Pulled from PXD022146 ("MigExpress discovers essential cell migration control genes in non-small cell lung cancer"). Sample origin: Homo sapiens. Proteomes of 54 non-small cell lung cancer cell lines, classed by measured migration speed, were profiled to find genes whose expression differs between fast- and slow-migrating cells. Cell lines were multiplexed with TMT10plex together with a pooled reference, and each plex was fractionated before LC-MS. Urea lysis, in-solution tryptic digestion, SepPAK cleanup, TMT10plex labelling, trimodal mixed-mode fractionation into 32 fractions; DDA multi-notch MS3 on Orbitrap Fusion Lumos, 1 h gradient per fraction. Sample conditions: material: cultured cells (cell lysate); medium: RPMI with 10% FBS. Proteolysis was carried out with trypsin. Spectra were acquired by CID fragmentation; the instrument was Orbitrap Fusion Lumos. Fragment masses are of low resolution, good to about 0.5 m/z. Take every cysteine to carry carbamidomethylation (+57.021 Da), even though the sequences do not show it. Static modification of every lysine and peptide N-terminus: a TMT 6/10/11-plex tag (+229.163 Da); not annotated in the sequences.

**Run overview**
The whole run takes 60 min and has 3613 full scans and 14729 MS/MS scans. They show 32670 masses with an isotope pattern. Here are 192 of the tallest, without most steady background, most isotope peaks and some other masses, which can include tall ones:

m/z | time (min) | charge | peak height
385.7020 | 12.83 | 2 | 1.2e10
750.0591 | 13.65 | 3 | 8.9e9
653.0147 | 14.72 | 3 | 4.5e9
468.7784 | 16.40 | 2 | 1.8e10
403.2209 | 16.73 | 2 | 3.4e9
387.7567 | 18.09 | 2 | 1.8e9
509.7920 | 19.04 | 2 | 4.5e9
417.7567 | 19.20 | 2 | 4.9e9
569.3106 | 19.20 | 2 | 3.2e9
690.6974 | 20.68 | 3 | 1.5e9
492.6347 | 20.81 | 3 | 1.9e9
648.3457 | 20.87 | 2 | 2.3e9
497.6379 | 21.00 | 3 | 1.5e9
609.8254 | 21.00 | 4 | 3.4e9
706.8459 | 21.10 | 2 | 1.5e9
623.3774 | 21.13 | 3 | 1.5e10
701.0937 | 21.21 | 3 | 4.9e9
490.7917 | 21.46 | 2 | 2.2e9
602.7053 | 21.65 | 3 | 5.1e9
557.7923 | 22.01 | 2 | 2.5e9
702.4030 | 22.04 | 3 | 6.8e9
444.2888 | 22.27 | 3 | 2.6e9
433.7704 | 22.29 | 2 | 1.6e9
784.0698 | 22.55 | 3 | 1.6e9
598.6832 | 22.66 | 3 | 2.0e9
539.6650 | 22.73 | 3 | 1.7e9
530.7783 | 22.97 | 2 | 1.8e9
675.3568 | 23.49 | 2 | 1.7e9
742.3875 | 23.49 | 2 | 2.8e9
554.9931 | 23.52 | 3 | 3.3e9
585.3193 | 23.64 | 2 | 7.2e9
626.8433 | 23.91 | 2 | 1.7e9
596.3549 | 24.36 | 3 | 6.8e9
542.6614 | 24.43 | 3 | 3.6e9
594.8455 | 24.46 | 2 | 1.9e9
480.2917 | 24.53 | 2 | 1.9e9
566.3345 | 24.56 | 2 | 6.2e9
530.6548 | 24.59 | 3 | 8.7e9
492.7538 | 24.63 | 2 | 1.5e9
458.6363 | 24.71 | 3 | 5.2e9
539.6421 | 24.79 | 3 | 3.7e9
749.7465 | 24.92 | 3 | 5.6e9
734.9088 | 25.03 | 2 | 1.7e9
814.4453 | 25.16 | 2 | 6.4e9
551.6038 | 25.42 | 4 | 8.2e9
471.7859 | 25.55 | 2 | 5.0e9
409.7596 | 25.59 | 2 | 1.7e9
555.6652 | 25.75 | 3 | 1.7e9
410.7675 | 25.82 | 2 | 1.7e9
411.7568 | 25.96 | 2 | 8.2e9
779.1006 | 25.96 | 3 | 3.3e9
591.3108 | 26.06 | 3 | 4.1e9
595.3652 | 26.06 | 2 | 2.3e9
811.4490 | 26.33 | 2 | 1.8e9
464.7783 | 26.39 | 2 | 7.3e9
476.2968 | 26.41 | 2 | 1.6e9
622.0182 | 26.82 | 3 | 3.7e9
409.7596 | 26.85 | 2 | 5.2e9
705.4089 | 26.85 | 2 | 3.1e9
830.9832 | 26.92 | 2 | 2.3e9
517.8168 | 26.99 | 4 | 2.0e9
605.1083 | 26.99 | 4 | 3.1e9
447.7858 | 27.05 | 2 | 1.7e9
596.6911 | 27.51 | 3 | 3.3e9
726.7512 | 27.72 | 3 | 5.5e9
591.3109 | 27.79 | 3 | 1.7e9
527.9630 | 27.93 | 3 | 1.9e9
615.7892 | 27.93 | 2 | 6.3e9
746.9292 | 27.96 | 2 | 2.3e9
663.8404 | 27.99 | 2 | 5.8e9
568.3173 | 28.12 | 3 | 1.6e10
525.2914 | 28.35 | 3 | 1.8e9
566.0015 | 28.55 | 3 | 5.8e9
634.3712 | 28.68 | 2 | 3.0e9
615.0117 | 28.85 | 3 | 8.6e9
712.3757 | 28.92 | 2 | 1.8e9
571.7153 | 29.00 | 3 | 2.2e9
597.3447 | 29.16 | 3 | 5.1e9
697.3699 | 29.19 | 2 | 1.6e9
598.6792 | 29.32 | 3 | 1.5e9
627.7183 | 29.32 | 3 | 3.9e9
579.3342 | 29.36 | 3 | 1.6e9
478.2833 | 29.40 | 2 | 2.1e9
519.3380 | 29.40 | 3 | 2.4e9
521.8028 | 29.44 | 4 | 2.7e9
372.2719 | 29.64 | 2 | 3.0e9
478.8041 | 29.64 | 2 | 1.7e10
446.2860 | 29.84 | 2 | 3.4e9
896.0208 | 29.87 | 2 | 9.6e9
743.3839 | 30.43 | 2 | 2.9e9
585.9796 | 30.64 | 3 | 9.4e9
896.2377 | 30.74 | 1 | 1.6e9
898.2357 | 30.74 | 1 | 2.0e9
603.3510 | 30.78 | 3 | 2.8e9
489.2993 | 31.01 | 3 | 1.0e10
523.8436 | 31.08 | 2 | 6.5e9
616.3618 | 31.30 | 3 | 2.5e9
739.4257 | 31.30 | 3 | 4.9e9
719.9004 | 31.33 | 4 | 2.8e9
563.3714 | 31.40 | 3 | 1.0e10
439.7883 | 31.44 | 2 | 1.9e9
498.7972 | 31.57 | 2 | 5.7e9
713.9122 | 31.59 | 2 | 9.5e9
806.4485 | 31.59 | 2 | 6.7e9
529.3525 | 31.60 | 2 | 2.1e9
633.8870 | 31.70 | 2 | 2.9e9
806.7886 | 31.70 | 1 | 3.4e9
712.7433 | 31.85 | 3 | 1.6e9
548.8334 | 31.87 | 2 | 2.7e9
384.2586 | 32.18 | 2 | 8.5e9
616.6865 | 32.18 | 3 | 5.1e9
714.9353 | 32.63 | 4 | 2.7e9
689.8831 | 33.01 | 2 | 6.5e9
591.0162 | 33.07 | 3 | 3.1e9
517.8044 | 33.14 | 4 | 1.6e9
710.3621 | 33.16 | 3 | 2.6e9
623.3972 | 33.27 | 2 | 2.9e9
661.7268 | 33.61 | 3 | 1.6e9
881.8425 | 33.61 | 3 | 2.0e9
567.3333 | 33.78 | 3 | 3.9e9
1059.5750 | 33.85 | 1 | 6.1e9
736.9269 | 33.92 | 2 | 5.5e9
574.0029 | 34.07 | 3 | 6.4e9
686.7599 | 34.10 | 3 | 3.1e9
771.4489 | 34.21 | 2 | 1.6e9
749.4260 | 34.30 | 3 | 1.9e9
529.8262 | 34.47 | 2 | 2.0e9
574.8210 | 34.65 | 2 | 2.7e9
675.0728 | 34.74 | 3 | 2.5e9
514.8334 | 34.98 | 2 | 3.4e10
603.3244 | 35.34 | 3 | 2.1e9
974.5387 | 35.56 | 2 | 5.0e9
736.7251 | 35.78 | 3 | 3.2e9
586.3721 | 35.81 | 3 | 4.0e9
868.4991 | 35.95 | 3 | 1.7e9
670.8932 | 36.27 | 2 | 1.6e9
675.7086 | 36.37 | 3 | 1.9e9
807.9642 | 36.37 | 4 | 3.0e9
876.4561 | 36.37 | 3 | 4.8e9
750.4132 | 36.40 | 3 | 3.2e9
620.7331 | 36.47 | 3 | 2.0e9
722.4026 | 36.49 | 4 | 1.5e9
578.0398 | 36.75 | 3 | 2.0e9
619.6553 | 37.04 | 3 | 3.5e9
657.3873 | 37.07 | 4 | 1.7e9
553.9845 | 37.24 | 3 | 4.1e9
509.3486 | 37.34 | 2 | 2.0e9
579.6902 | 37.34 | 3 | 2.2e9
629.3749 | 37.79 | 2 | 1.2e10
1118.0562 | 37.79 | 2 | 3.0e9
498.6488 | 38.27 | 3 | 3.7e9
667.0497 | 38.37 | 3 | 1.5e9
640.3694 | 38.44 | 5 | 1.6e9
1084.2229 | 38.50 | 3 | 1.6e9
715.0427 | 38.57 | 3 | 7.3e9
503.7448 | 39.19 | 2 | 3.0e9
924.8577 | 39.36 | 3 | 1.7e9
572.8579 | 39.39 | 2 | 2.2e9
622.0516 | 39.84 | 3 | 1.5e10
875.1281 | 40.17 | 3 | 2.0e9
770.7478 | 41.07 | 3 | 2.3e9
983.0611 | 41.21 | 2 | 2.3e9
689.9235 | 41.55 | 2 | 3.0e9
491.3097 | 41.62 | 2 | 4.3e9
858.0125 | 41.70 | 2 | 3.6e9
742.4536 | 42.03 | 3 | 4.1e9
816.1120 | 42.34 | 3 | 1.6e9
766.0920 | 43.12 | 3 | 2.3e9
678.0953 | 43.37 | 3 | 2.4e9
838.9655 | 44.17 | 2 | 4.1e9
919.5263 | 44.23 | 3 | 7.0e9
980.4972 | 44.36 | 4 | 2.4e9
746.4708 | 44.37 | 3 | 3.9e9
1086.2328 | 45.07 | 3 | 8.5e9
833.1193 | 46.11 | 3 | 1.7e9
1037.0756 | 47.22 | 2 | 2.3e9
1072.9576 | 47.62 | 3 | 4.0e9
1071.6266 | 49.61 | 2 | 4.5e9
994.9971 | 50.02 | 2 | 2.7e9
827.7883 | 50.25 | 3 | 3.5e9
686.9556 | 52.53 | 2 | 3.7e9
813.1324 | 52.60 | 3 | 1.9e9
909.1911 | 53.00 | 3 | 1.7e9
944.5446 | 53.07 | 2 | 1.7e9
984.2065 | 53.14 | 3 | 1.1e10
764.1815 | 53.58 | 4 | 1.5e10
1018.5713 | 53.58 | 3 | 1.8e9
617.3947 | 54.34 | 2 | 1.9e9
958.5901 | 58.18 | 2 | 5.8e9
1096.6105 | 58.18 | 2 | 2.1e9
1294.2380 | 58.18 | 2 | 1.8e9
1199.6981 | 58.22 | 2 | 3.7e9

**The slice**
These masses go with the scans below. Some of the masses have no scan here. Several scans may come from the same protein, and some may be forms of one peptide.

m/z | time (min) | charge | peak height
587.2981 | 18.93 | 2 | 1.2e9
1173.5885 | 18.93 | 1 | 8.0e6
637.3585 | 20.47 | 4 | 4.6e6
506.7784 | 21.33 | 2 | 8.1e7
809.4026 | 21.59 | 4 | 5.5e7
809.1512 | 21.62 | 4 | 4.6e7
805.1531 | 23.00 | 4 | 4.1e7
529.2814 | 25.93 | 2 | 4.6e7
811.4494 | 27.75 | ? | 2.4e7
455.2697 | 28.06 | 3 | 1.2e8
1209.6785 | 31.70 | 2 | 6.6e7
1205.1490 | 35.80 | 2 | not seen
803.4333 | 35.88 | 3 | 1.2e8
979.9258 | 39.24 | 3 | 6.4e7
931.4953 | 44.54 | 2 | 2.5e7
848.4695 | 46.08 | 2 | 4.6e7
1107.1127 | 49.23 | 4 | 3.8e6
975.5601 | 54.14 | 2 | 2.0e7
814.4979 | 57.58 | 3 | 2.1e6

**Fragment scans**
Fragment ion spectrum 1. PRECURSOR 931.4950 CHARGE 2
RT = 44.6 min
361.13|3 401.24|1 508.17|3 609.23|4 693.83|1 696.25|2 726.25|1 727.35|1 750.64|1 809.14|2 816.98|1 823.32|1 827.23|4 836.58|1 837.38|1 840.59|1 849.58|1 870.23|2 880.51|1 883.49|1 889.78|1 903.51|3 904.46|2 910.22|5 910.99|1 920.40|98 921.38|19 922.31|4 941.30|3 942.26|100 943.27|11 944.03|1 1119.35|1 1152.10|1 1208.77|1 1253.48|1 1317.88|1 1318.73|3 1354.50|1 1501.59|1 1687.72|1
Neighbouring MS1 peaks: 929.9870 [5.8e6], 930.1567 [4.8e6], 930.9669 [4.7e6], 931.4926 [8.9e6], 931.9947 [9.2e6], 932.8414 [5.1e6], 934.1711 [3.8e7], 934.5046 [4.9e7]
Interpretation: MFTSMDPPPVELIR
Estimated probability: 0.99
Protein: Negative elongation factor C/D (NELFCD, Q8IXH7)
What each peak is: 361.13 is b1, 508.17 is b2, 609.23 is b3, 696.25 is b4, 827.23 is b5, 903.51 is y8-17, 904.46 is y8-17 13C, 920.40 is y8, 921.38 is y8 13C, 942.26 is b6, 943.27 is b6 13C, 1687.72 is b13

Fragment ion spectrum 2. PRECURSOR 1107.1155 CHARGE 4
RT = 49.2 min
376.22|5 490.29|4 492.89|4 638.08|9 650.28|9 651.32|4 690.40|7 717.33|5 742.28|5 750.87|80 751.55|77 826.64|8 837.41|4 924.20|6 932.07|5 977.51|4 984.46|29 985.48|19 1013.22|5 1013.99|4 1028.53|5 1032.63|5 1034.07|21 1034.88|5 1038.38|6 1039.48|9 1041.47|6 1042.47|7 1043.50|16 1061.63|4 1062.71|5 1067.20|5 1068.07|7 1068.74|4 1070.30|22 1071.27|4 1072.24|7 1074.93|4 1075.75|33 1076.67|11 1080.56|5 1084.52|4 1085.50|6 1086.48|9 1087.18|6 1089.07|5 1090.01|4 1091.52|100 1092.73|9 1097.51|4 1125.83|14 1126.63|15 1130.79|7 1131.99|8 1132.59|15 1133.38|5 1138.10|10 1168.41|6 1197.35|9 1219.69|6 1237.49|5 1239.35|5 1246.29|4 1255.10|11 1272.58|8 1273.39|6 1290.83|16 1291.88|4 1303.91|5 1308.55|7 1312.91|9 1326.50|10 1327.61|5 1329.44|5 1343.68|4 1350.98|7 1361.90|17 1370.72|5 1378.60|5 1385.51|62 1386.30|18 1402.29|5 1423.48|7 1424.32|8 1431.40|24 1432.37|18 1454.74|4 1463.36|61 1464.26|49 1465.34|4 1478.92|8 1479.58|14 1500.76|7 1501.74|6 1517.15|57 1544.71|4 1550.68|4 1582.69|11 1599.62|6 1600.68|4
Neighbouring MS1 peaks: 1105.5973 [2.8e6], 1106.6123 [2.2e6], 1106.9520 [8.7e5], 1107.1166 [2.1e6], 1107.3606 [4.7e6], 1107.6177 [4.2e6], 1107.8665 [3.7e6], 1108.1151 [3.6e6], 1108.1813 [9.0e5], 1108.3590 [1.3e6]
Interpretation: FISLM(ox)SLSSDGCIYETLIPIRPADPEKNQSLVK
Estimated probability: 0.90
Protein: Nucleolar protein 11 (NOL11, Q9H8H0)
What each peak is: 376.22 is y1, 490.29 is b2, 638.08 is y7^2, 690.40 is b4, 750.87 is y9^2, 837.41 is b5, 1034.07 is y23^3, 1075.75 is y15^2, 1132.59 is y16^2, 1197.35 is y28^3, 1239.35 is y18^2, 1303.91 is y19^2, 1312.91 is b21-18^2 or y31^3, 1326.50 is b10, 1327.61 is b10 13C, 1385.51 is y20^2, 1463.36 is b24^2

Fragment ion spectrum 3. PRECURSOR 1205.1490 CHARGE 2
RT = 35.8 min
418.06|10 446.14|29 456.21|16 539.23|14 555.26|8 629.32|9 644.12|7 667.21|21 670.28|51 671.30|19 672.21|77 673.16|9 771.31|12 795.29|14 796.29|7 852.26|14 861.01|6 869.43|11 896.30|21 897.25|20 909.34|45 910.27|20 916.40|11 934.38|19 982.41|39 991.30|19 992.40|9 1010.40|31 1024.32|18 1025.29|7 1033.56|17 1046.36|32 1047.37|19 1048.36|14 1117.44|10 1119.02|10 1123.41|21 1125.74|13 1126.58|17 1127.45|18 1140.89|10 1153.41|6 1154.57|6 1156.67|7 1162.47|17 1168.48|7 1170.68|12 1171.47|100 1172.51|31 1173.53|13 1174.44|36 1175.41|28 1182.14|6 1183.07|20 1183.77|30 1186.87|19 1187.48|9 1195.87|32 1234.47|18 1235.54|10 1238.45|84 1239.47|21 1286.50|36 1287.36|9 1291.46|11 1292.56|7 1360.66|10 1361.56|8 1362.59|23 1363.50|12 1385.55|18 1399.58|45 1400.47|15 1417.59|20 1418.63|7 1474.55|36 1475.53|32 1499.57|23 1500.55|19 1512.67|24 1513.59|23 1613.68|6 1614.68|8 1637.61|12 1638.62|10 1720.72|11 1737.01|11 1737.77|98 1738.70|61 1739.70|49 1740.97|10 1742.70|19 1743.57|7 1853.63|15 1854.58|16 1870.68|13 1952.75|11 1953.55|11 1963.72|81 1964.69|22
Interpretation: IIVDTYGGWGAHGGGAFSGK picked at isotope +1
Estimated probability: 0.99
Protein: S-adenosylmethionine synthase isoform type-2 (MAT2A, P31153) (or a close relative)
What each peak is: 456.21 is b2, 555.26 is b3, 667.21 is y4, 670.28 is b4, 671.30 is b4 13C, 771.31 is b5, 795.29 is y6, 796.29 is y6 13C, 852.26 is y7, 861.01 is y16-18^2, 909.34 is y8, 910.27 is y8 13C, 916.40 is b6-18, 934.38 is b6, 991.30 is b7, 992.40 is b7 13C, 1033.56 is y19^2, 1046.36 is y9, 1047.37 is y9 13C, 1117.44 is y10, 1156.67 is y11-18, 1174.44 is y11, 1175.41 is y11 13C, 1195.87 is precursor-18^2, 1234.47 is b9, 1235.54 is b9 13C, 1291.46 is b10, 1292.56 is b10 13C, 1360.66 is y12, 1361.56 is y12 13C, 1362.59 is b11, 1363.50 is b11 13C, 1417.59 is y13, 1418.63 is y13 13C, 1474.55 is y14, 1475.53 is y14 13C, 1499.57 is b12, 1500.55 is b12 13C, 1613.68 is b14, 1614.68 is b14 13C, 1637.61 is y15, 1638.62 is y15 13C, 1720.72 is y16-18, 1738.70 is y16, 1739.70 is y16 13C, 1853.63 is y17, 1854.58 is y17 13C, 1952.75 is y18

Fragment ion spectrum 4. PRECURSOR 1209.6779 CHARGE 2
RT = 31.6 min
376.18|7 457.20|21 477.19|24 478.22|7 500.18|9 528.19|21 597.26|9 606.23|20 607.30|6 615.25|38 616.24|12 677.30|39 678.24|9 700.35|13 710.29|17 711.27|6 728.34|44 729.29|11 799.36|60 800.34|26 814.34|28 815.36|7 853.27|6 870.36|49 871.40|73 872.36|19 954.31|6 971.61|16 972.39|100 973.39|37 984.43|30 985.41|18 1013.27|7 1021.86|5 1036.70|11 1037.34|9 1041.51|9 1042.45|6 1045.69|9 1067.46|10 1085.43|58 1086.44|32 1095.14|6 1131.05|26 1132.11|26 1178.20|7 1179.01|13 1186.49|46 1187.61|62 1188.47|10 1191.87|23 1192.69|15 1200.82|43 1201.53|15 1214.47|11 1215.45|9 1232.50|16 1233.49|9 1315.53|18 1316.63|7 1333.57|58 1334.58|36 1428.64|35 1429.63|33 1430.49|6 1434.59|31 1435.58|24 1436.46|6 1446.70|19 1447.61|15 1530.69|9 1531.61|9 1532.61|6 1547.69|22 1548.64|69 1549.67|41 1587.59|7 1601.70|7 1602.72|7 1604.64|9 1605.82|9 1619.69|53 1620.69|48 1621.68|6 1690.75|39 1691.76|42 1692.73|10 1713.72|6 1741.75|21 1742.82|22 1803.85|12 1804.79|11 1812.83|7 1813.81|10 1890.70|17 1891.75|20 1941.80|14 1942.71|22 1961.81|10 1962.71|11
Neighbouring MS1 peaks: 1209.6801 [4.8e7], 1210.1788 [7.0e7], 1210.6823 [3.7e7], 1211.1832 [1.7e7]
Interpretation: VQASLAANTFTITGHAETK
Estimated probability: 0.99
Protein: Transcription factor BTF3 (BTF3, P20290)
What each peak is: 376.18 is y1, 457.20 is b2, 477.19 is y2, 478.22 is y2 13C, 500.18 is a3, 528.19 is b3, 597.26 is b4-18, 606.23 is y3, 607.30 is y3 13C, 615.25 is b4, 616.24 is b4 13C, 677.30 is y4, 678.24 is y4 13C, 700.35 is a5, 710.29 is b5-18, 728.34 is b5, 729.29 is b5 13C, 799.36 is b6, 800.34 is b6 13C, 814.34 is y5, 815.36 is y5 13C, 870.36 is b7, 871.40 is y6, 872.36 is y6 13C, 954.31 is y7-18, 971.61 is b17^2, 972.39 is y7, 973.39 is y7 13C, 984.43 is b8, 985.41 is b8 13C, 1021.86 is b18^2, 1045.69 is y18^2, 1067.46 is b9-18 or y8-18, 1085.43 is y8 or b9, 1186.49 is y9, 1200.82 is precursor-18^2, 1214.47 is b10-18, 1215.45 is b10-18 13C, 1232.50 is b10, 1233.49 is b10 13C, 1315.53 is b11-18 or y10-18, 1333.57 is y10, 1334.58 is y10 13C, 1428.64 is b12-18, 1429.63 is b12-18 13C, 1434.59 is y11, 1435.58 is y11 13C, 1446.70 is b12, 1447.61 is b12 13C, 1530.69 is b13-17 or y12-18, 1547.69 is b13, 1548.64 is y12, 1549.67 is y12 13C, 1587.59 is b14-17, 1601.70 is y13-18, 1604.64 is b14, 1605.82 is b14 13C, 1619.69 is y13, 1620.69 is y13 13C, 1690.75 is y14, 1691.76 is y14 13C, 1713.72 is a15, 1741.75 is b15, 1742.82 is b15 13C, 1803.85 is y15, 1804.79 is y15 13C, 1812.83 is b16, 1941.80 is b17, 1961.81 is y17, 1962.71 is y17 13C

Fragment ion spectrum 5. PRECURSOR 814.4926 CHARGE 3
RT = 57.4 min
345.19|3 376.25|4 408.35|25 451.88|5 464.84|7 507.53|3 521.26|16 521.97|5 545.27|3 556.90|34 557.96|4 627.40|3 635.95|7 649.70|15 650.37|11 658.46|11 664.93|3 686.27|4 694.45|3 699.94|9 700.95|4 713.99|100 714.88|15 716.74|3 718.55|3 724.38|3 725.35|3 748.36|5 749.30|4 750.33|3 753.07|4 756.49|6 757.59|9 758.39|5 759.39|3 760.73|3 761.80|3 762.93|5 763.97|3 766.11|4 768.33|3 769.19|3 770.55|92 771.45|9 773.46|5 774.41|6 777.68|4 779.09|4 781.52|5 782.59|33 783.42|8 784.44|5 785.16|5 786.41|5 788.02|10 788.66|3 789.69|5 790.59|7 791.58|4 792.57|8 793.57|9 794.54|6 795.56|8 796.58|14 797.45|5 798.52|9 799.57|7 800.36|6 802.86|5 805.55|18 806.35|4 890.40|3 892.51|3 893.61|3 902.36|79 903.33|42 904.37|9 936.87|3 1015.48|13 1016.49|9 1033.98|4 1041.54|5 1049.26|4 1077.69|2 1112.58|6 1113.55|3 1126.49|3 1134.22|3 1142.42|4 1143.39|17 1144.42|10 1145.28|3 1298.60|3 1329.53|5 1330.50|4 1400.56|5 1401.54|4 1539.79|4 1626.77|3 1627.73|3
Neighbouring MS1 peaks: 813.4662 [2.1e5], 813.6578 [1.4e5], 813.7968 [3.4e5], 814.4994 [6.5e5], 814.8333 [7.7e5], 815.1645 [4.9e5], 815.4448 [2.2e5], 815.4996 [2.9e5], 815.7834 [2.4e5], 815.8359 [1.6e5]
Interpretation: LKDLIAWQIPFLAEGIR
Estimated probability: 0.90
Protein: Dedicator of cytokinesis protein 1 (DOCK1, Q14185)
What each peak is: 345.19 is y3, 408.35 is b3^2, 451.88 is y8^2, 521.26 is b5^2, 545.27 is y5, 556.90 is b6^2, 649.70 is b7^2, 658.46 is y6, 713.99 is b8^2, 757.59 is y13^2, 770.55 is b9^2, 798.52 is b3-17, 805.55 is y7 or y14-17^2, 892.51 is b11^2, 902.36 is y8, 903.33 is y8 13C, 1015.48 is y9, 1016.49 is y9 13C, 1077.69 is b15^2, 1112.58 is b6, 1113.55 is b6 13C, 1134.22 is b16^2, 1143.39 is y10, 1144.42 is y10 13C, 1298.60 is b7, 1329.53 is y11, 1330.50 is y11 13C, 1400.56 is y12, 1401.54 is y12 13C, 1539.79 is b9, 1626.77 is y14, 1627.73 is y14 13C

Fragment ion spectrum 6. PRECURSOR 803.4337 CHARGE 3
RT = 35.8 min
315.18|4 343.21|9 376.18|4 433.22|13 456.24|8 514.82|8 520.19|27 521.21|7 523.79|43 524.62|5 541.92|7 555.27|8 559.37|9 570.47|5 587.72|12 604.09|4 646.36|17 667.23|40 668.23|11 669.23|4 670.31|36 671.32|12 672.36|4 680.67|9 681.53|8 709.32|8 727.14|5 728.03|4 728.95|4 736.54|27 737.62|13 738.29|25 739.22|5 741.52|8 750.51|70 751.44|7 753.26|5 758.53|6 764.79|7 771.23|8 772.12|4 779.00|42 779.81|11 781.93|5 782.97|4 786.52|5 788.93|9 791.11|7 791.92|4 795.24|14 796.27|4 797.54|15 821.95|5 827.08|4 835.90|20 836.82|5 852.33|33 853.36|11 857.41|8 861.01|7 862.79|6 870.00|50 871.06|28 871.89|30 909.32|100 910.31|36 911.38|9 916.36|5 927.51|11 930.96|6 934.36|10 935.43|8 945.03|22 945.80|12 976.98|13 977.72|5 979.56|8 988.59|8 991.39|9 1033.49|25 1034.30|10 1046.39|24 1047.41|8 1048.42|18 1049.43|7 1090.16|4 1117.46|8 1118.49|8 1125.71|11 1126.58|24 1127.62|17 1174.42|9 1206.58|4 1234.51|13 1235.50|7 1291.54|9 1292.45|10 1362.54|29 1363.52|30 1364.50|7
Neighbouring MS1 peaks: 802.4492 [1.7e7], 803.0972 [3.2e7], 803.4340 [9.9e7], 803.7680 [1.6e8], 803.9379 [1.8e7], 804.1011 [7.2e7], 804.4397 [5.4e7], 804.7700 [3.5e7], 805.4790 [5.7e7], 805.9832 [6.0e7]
Interpretation: IIVDTYGGWGAHGGGAFSGK
Estimated probability: 0.99
Protein: S-adenosylmethionine synthase isoform type-2 (MAT2A, P31153) (or a close relative)
What each peak is: 315.18 is a1, 343.21 is b1, 376.18 is y1, 433.22 is y2, 456.24 is b2, 520.19 is y3, 521.21 is y3 13C, 523.79 is y9^2, 555.27 is b3, 559.37 is y10^2, 587.72 is y11^2, 646.36 is b10^2, 667.23 is y4, 668.23 is y4 13C, 670.31 is b4, 671.32 is b4 13C, 680.67 is y12^2, 709.32 is y13^2, 738.29 is y5, 739.22 is y5 13C, 750.51 is b12^2, 753.26 is b5-18, 771.23 is b5, 772.12 is b5 13C, 779.00 is b13^2, 795.24 is y6, 796.27 is y6 13C, 797.54 is precursor-18^3, 835.90 is b15^2, 852.33 is y7, 853.36 is y7 13C, 870.00 is y16^2, 871.89 is b16^2, 909.32 is y8, 910.31 is y8 13C, 916.36 is b6-18, 927.51 is y17^2, 934.36 is b6, 935.43 is b6 13C, 945.03 is b17^2, 976.98 is y18^2, 979.56 is b18-18^2, 988.59 is b18^2, 991.39 is b7, 1033.49 is y19^2, 1046.39 is y9, 1047.41 is y9 13C, 1048.42 is b8, 1049.43 is b8 13C, 1117.46 is y10, 1174.42 is y11, 1234.51 is b9, 1235.50 is b9 13C, 1291.54 is b10, 1362.54 is b11, 1363.52 is b11 13C

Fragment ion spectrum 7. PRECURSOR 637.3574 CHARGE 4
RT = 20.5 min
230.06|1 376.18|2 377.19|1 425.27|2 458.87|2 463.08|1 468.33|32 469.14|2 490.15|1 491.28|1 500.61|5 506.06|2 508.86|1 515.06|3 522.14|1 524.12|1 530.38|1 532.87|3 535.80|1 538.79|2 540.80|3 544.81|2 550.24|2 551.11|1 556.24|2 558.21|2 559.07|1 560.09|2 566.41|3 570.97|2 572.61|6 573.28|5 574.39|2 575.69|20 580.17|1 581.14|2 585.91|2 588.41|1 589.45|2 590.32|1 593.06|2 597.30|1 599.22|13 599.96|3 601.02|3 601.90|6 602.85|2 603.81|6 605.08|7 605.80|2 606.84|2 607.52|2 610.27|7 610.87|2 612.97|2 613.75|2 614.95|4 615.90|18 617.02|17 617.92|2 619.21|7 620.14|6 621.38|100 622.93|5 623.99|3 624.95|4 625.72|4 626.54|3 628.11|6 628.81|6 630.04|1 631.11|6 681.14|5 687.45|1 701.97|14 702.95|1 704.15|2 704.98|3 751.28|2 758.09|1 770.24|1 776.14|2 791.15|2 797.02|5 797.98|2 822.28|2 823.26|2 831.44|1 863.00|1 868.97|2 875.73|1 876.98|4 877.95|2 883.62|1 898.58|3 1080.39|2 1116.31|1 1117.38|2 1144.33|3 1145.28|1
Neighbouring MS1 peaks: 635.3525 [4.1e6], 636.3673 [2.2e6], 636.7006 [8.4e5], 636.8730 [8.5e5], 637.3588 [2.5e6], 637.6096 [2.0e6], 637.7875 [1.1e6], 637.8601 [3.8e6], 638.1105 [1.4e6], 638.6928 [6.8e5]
Interpretation: KEEKAEPPQAMNALM(ox)R
Estimated probability: 0.75
Next best: KEEKAEPPQAM(ox)NALMR (prob. 0.20)
Protein: Interleukin enhancer-binding factor 3 (ILF3, Q12906)
What each peak is, assuming the first: 468.33 is b6^3, 575.69 is b9^3, 701.97 is b6^2, 822.28 is y7, 898.58 is b10^2

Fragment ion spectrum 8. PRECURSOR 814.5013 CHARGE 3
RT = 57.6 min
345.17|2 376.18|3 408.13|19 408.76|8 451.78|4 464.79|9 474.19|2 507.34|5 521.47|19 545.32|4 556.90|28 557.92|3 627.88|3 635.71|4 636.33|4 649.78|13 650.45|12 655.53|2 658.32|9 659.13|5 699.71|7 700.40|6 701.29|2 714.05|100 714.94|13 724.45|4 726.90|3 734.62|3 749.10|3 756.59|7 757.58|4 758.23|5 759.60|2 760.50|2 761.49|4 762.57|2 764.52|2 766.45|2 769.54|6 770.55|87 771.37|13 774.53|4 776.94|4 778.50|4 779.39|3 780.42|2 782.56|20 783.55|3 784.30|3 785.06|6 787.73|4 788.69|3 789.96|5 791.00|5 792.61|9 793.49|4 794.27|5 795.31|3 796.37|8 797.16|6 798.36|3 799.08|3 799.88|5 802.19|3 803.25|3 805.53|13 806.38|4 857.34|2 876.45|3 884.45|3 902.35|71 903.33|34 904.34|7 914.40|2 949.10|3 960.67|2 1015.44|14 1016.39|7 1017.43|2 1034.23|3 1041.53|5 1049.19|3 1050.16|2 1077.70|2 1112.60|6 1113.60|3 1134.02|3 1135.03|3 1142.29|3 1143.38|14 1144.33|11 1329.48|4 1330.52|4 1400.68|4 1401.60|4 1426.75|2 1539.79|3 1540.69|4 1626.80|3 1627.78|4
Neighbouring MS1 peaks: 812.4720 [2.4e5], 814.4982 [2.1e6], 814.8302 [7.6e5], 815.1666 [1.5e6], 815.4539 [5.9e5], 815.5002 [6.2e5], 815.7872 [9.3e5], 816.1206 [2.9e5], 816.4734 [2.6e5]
Same precursor as scan 5 and at about the same time. Recurring here: that scan's y6, y8, y8^2, y9, y10, y11, y12 and y14.
Interpretation: LKDLIAWQIPFLAEGIR
Estimated probability: 0.99
Protein: Dedicator of cytokinesis protein 1 (DOCK1, Q14185)
What each peak is: 345.17 is y3, 408.13 is b3^2, 451.78 is y8^2, 464.79 is b4^2, 474.19 is y4, 521.47 is b5^2, 545.32 is y5, 556.90 is b6^2, 649.78 is b7^2, 658.32 is y6, 659.13 is y6 13C, 700.40 is b2, 701.29 is b2 13C, 714.05 is b8^2, 770.55 is b9^2, 805.53 is y7 or y14-17^2, 902.35 is y8, 903.33 is y8 13C, 949.10 is b12^2, 1015.44 is y9, 1016.39 is y9 13C, 1041.53 is b5, 1049.19 is b14^2, 1077.70 is b15^2, 1112.60 is b6, 1113.60 is b6 13C, 1143.38 is y10, 1144.33 is y10 13C, 1329.48 is y11, 1330.52 is y11 13C, 1400.68 is y12, 1401.60 is y12 13C, 1426.75 is b8, 1539.79 is b9, 1540.69 is b9 13C, 1626.80 is y14

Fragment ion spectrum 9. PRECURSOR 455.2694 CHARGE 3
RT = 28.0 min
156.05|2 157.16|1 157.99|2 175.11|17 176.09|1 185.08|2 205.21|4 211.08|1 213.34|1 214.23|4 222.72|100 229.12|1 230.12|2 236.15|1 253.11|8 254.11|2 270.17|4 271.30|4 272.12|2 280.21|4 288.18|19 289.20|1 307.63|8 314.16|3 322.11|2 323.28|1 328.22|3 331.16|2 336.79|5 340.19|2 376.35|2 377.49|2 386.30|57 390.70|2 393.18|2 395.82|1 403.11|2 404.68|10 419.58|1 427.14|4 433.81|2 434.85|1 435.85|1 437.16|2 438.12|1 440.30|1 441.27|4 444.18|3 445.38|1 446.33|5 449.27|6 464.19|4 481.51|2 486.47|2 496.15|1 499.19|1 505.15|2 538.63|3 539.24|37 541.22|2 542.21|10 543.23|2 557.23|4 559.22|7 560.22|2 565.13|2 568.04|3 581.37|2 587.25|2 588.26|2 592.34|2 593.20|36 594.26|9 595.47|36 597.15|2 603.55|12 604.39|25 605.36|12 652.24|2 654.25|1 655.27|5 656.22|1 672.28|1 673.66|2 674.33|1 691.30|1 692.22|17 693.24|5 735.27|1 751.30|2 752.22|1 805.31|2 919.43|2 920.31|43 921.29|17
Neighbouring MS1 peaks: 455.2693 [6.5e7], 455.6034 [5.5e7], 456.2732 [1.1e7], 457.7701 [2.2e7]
Interpretation: YAEVLDLRR
Estimated probability: 0.99
Protein: DNA-directed RNA polymerase I subunit RPA1 (POLR1A, O95602)
What each peak is: 175.11 is y1, 222.72 is y3^2, 280.21 is y4^2, 314.16 is y2-17, 331.16 is y2, 336.79 is y5^2, 386.30 is y6^2, 393.18 is b1, 427.14 is y3-17, 444.18 is y3, 464.19 is b2, 486.47 is y8^2, 542.21 is y4-17, 543.23 is y4-17 13C, 559.22 is y4, 560.22 is y4 13C, 565.13 is a3, 593.20 is b3, 594.26 is b3 13C, 595.47 is b8^2, 692.22 is b4, 693.24 is b4 13C, 920.31 is b6, 921.29 is b6 13C

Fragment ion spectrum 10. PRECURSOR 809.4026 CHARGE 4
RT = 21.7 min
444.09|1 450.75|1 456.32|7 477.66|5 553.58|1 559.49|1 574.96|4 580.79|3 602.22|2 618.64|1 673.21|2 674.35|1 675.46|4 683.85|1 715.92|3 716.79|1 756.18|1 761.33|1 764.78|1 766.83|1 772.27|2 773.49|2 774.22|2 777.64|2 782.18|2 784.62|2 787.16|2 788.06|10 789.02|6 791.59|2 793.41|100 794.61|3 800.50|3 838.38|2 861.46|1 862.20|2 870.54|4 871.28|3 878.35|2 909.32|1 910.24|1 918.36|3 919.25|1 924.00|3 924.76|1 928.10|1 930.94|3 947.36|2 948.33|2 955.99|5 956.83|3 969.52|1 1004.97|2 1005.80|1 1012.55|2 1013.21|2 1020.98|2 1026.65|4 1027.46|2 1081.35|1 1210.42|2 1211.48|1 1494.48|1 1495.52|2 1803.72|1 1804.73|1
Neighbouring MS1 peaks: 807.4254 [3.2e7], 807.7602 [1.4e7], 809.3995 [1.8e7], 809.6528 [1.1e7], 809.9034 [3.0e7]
Interpretation: VDSAATSGYEIGNPPDYRGQSCM(ox)KR picked at isotope +1
Estimated probability: 0.98
Protein: Low molecular weight phosphotyrosine protein phosphatase (ACP1, P24666)
What each peak is: 580.79 is y12^3, 675.46 is y15^3, 715.92 is y9^2, 773.49 is y10^2, 870.54 is y12^2, 930.94 is y23^3, 955.99 is y14^2, 1210.42 is b10, 1211.48 is b10 13C

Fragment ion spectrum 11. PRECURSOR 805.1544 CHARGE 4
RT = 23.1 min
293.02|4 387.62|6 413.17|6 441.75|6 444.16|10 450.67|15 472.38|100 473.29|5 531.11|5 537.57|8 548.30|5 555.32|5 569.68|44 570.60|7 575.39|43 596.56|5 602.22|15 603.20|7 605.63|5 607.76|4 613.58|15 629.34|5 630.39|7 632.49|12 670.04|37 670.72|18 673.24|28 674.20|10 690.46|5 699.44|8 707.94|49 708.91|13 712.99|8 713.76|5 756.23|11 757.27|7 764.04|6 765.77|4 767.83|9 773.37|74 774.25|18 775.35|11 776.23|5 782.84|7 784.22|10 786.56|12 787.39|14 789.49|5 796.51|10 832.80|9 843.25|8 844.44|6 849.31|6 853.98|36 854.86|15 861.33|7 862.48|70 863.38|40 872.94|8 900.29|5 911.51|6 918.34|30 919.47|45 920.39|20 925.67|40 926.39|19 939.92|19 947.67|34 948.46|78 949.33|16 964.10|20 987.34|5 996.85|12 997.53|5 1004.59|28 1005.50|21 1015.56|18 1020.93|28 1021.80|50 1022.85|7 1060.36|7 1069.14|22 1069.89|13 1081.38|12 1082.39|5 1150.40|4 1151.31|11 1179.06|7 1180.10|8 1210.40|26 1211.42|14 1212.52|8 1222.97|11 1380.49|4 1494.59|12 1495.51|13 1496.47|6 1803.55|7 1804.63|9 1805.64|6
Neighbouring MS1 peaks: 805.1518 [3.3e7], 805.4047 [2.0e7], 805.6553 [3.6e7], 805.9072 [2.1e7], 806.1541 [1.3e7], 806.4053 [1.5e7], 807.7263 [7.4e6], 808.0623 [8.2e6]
Interpretation: VDSAATSGYEIGNPPDYRGQSCMKR
Estimated probability: 0.99
Protein: Low molecular weight phosphotyrosine protein phosphatase (ACP1, P24666)
What each peak is: 444.16 is b2, 531.11 is b3, 548.30 is y7^2, 575.39 is y12^3, 602.22 is b4, 603.20 is b4 13C, 613.58 is y13^3, 632.49 is y14^3, 670.04 is y15^3, 673.24 is b5, 674.20 is b5 13C, 707.94 is y9^2, 756.23 is b6-18, 786.56 is y18^3, 787.39 is b14-18^2, 796.51 is b14^2, 843.25 is b7-18 or y20-18^3, 861.33 is b7, 862.48 is y12^2, 900.29 is b8-18, 918.34 is b8, 919.47 is y13^2, 925.67 is y23^3, 948.46 is y14^2, 1004.59 is y15^2, 1069.14 is y16^2, 1081.38 is b9, 1082.39 is b9 13C, 1150.40 is y17^2, 1179.06 is y18^2, 1210.40 is b10, 1211.42 is b10 13C, 1222.97 is y19^2, 1380.49 is b12, 1494.59 is b13, 1495.51 is b13 13C

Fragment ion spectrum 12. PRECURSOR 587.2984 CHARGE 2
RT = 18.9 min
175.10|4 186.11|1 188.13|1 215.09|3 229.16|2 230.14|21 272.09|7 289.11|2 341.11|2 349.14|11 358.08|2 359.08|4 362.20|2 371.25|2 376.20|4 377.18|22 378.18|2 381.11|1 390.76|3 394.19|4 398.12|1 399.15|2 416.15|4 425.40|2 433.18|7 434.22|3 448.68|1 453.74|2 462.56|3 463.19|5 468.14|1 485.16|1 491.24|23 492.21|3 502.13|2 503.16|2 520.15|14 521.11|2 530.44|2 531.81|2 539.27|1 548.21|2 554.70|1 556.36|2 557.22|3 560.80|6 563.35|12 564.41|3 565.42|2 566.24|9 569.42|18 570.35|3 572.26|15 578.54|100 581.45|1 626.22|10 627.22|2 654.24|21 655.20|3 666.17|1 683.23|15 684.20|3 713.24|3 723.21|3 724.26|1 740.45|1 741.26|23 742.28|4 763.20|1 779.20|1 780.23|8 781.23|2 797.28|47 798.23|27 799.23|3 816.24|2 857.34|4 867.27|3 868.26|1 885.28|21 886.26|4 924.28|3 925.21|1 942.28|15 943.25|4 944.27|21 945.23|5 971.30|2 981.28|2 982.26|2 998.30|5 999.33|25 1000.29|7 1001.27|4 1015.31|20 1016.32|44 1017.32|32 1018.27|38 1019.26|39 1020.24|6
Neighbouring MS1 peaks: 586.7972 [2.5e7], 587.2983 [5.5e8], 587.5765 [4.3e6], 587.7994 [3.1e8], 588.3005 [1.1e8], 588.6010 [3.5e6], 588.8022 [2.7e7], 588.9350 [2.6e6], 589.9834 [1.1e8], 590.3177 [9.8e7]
Interpretation: FNYSGSGGR
Estimated probability: 0.99
Protein: Interleukin enhancer-binding factor 3 (ILF3, Q12906)
What each peak is: 175.10 is y1, 215.09 is y2-17, 272.09 is y3-17, 349.14 is a1, 359.08 is y4-17, 376.20 is y4, 377.18 is b1, 378.18 is b1 13C, 416.15 is y5-17, 433.18 is y5, 463.19 is a2, 491.24 is b2, 492.21 is b2 13C, 503.16 is y6-17, 520.15 is y6, 521.11 is y6 13C, 578.54 is precursor-18^2, 626.22 is a3, 654.24 is b3, 655.20 is b3 13C, 683.23 is y7, 684.20 is y7 13C, 713.24 is a4, 723.21 is b4-18, 741.26 is b4, 742.28 is b4 13C, 780.23 is y8-17 or b5-18, 797.28 is y8, 857.34 is a6, 867.27 is b6-18, 885.28 is b6, 886.26 is b6 13C, 924.28 is b7-18, 925.21 is b7-18 13C, 942.28 is b7, 943.25 is b7 13C, 981.28 is b8-18, 999.33 is b8, 1000.29 is b8 13C

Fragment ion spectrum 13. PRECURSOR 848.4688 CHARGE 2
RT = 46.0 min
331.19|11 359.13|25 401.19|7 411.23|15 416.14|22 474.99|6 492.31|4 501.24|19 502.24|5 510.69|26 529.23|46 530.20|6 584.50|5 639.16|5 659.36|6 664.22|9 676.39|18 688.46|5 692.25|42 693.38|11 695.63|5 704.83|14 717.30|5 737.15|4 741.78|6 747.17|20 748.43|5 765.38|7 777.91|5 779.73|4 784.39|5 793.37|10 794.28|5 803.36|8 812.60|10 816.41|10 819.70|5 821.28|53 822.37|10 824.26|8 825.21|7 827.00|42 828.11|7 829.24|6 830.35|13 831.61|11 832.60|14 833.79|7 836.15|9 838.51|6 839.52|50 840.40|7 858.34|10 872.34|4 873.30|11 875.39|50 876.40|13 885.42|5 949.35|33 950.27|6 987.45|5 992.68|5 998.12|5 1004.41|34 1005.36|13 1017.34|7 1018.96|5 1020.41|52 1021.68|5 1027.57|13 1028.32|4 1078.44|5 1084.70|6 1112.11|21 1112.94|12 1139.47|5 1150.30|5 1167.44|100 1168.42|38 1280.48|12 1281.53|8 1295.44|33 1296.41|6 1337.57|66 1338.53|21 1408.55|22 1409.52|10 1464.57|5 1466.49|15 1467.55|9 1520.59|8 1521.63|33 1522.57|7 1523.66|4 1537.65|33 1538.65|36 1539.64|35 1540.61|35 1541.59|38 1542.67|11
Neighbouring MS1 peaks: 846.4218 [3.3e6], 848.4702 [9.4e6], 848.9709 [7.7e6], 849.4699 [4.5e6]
Interpretation: EGLYEQAFQLLR
Estimated probability: 0.99
Protein: Tumor necrosis factor receptor type 1-associated DEATH domain protein (TRADD, Q15628)
What each peak is: 331.19 is a1, 359.13 is b1, 401.19 is y3, 416.14 is b2, 501.24 is a3, 529.23 is y4 or b3, 659.36 is y5-17, 664.22 is a4, 676.39 is y5, 692.25 is b4, 693.38 is b4 13C, 793.37 is a5, 803.36 is b5-18, 821.28 is b5, 822.37 is b5 13C, 839.52 is precursor-18^2, 858.34 is y7-17, 875.39 is y7, 876.40 is y7 13C, 949.35 is b6, 950.27 is b6 13C, 987.45 is y8-17, 1004.41 is y8, 1005.36 is y8 13C, 1020.41 is b7, 1139.47 is a8, 1167.44 is y9 or b8, 1280.48 is y10, 1281.53 is y10 13C, 1295.44 is b9, 1296.41 is b9 13C, 1337.57 is y11, 1338.53 is y11 13C, 1408.55 is b10, 1409.52 is b10 13C, 1521.63 is b11, 1522.57 is b11 13C

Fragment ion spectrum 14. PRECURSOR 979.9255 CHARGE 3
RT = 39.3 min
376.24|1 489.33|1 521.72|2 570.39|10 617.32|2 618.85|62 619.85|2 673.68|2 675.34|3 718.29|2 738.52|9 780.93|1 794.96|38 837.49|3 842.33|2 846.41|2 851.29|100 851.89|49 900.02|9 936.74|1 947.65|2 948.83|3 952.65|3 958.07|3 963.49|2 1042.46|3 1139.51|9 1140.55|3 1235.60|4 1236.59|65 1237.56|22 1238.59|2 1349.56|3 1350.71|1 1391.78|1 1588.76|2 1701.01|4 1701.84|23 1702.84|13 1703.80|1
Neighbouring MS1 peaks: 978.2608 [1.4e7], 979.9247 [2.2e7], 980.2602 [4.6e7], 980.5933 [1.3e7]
Interpretation: LLSKETSEELLPPPVQTQIK
Estimated probability: 0.99
Protein: NADH dehydrogenase [ubiquinone] 1 alpha subcomplex assembly factor 2 (NDUFAF2, Q8N183)
What each peak is: 570.39 is y8^2, 618.85 is y9^2, 675.34 is y10^2, 718.29 is y4, 738.52 is b9^2, 794.96 is b10^2, 846.41 is y5, 851.29 is b11^2, 900.02 is b12^2, 948.83 is b13^2, 1042.46 is y7, 1139.51 is y8, 1140.55 is y8 13C, 1236.59 is y9, 1237.56 is y9 13C, 1349.56 is y10, 1350.71 is y10 13C, 1588.76 is b10, 1701.84 is b11, 1702.84 is b11 13C

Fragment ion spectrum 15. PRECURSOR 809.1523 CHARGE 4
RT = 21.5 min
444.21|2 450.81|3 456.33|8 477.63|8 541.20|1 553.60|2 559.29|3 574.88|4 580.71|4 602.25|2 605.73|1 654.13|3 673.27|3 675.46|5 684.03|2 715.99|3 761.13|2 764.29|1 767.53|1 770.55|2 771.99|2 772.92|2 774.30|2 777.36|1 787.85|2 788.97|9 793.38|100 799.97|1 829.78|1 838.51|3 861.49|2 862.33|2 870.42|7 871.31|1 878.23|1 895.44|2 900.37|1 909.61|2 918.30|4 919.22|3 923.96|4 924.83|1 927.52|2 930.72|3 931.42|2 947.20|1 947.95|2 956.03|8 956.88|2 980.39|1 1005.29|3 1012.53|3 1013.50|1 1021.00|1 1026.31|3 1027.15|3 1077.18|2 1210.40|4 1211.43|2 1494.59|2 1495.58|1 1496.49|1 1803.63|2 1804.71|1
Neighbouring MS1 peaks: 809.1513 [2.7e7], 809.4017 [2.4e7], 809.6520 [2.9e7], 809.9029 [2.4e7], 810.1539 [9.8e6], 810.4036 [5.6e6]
Relative to scan 11, this peptide measures about 15.99 Da heavier. The peaks in common include that scan's b2, b5, b8 and b10. Moved by the same mass, divided by the ion's charge: that scan's y9^2 to 715.99, y12^2 to 870.42, y12^3 to 580.71, y13^2 to 927.52, y14^2 to 956.03.
Interpretation: VDSAATSGYEIGNPPDYRGQSCM(ox)KR
Estimated probability: 0.99
Protein: Low molecular weight phosphotyrosine protein phosphatase (ACP1, P24666)
What each peak is: 444.21 is b2, 477.63 is y9^3, 580.71 is y12^3, 673.27 is b5, 675.46 is y15^3, 715.99 is y9^2, 870.42 is y12^2, 918.30 is b8, 919.22 is b8 13C, 927.52 is y13^2, 930.72 is y23^3, 956.03 is y14^2, 1012.53 is y15^2, 1210.40 is b10, 1211.43 is b10 13C

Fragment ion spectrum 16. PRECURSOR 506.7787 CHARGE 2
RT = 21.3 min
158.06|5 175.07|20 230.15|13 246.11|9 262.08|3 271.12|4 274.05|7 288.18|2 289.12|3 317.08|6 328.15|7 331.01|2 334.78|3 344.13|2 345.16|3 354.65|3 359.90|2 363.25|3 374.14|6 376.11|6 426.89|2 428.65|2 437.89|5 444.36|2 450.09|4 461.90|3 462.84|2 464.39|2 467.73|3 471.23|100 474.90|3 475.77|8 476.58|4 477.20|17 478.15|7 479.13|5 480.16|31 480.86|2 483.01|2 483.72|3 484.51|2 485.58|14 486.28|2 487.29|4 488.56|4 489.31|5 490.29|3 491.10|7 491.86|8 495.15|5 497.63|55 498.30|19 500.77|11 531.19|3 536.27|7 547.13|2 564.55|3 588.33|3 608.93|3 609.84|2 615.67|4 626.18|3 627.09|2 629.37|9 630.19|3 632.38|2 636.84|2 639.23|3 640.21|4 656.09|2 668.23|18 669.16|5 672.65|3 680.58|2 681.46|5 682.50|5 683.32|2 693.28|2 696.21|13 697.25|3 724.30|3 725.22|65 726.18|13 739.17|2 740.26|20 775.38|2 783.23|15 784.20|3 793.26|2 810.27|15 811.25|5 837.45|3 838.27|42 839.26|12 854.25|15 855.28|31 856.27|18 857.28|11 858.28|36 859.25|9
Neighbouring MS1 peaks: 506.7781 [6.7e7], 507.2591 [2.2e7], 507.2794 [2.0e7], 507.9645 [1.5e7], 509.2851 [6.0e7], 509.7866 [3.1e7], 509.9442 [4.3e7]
Interpretation: SGMYGIR
Estimated probability: 0.85
Protein: Protein CEBPZOS (CEBPZOS, A8MTT3)
What each peak is: 175.07 is y1, 289.12 is a1, 317.08 is b1, 345.16 is y3, 374.14 is b2, 477.20 is a3, 497.63 is precursor-18^2, 639.23 is y5, 668.23 is b4, 669.16 is b4 13C, 696.21 is y6, 725.22 is b5, 726.18 is b5 13C, 838.27 is b6, 839.26 is b6 13C

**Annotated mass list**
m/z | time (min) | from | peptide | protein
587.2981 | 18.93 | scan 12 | FNYSGSGGR | ILF3
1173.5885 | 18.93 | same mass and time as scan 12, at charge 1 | FNYSGSGGR | ILF3
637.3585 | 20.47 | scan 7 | KEEKAEPPQAMNALM(ox)R (site uncertain) | ILF3
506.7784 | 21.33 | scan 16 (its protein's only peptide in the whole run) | SGMYGIR | CEBPZOS (rests on one peptide)
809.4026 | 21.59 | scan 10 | VDSAATSGYEIGNPPDYRGQSCM(ox)KR picked at isotope +1 | ACP1
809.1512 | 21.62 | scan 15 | VDSAATSGYEIGNPPDYRGQSCM(ox)KR | ACP1
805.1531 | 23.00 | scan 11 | VDSAATSGYEIGNPPDYRGQSCMKR | ACP1
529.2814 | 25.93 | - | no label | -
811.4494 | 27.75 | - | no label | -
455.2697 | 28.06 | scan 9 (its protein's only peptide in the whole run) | YAEVLDLRR | POLR1A (rests on one peptide)
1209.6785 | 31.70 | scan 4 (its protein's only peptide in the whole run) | VQASLAANTFTITGHAETK | BTF3 (rests on one peptide)
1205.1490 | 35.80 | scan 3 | IIVDTYGGWGAHGGGAFSGK picked at isotope +1 | MAT2A (or a close relative)
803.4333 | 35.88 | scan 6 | IIVDTYGGWGAHGGGAFSGK | MAT2A (or a close relative)
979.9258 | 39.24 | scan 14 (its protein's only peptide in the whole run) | LLSKETSEELLPPPVQTQIK | NDUFAF2 (rests on one peptide)
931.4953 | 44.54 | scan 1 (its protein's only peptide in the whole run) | MFTSMDPPPVELIR | NELFCD (rests on one peptide)
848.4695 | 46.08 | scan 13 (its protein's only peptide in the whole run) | EGLYEQAFQLLR | TRADD (rests on one peptide)
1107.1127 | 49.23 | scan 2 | FISLM(ox)SLSSDGCIYETLIPIRPADPEKNQSLVK | NOL11
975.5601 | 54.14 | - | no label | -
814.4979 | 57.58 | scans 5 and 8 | LKDLIAWQIPFLAEGIR | DOCK1

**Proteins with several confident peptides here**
- Scans 7 and 12: 2 peptides of Interleukin enhancer-binding factor 3 (ILF3, Q12906). These scans cover residues 393-408 and 807-815 of its 894 residues.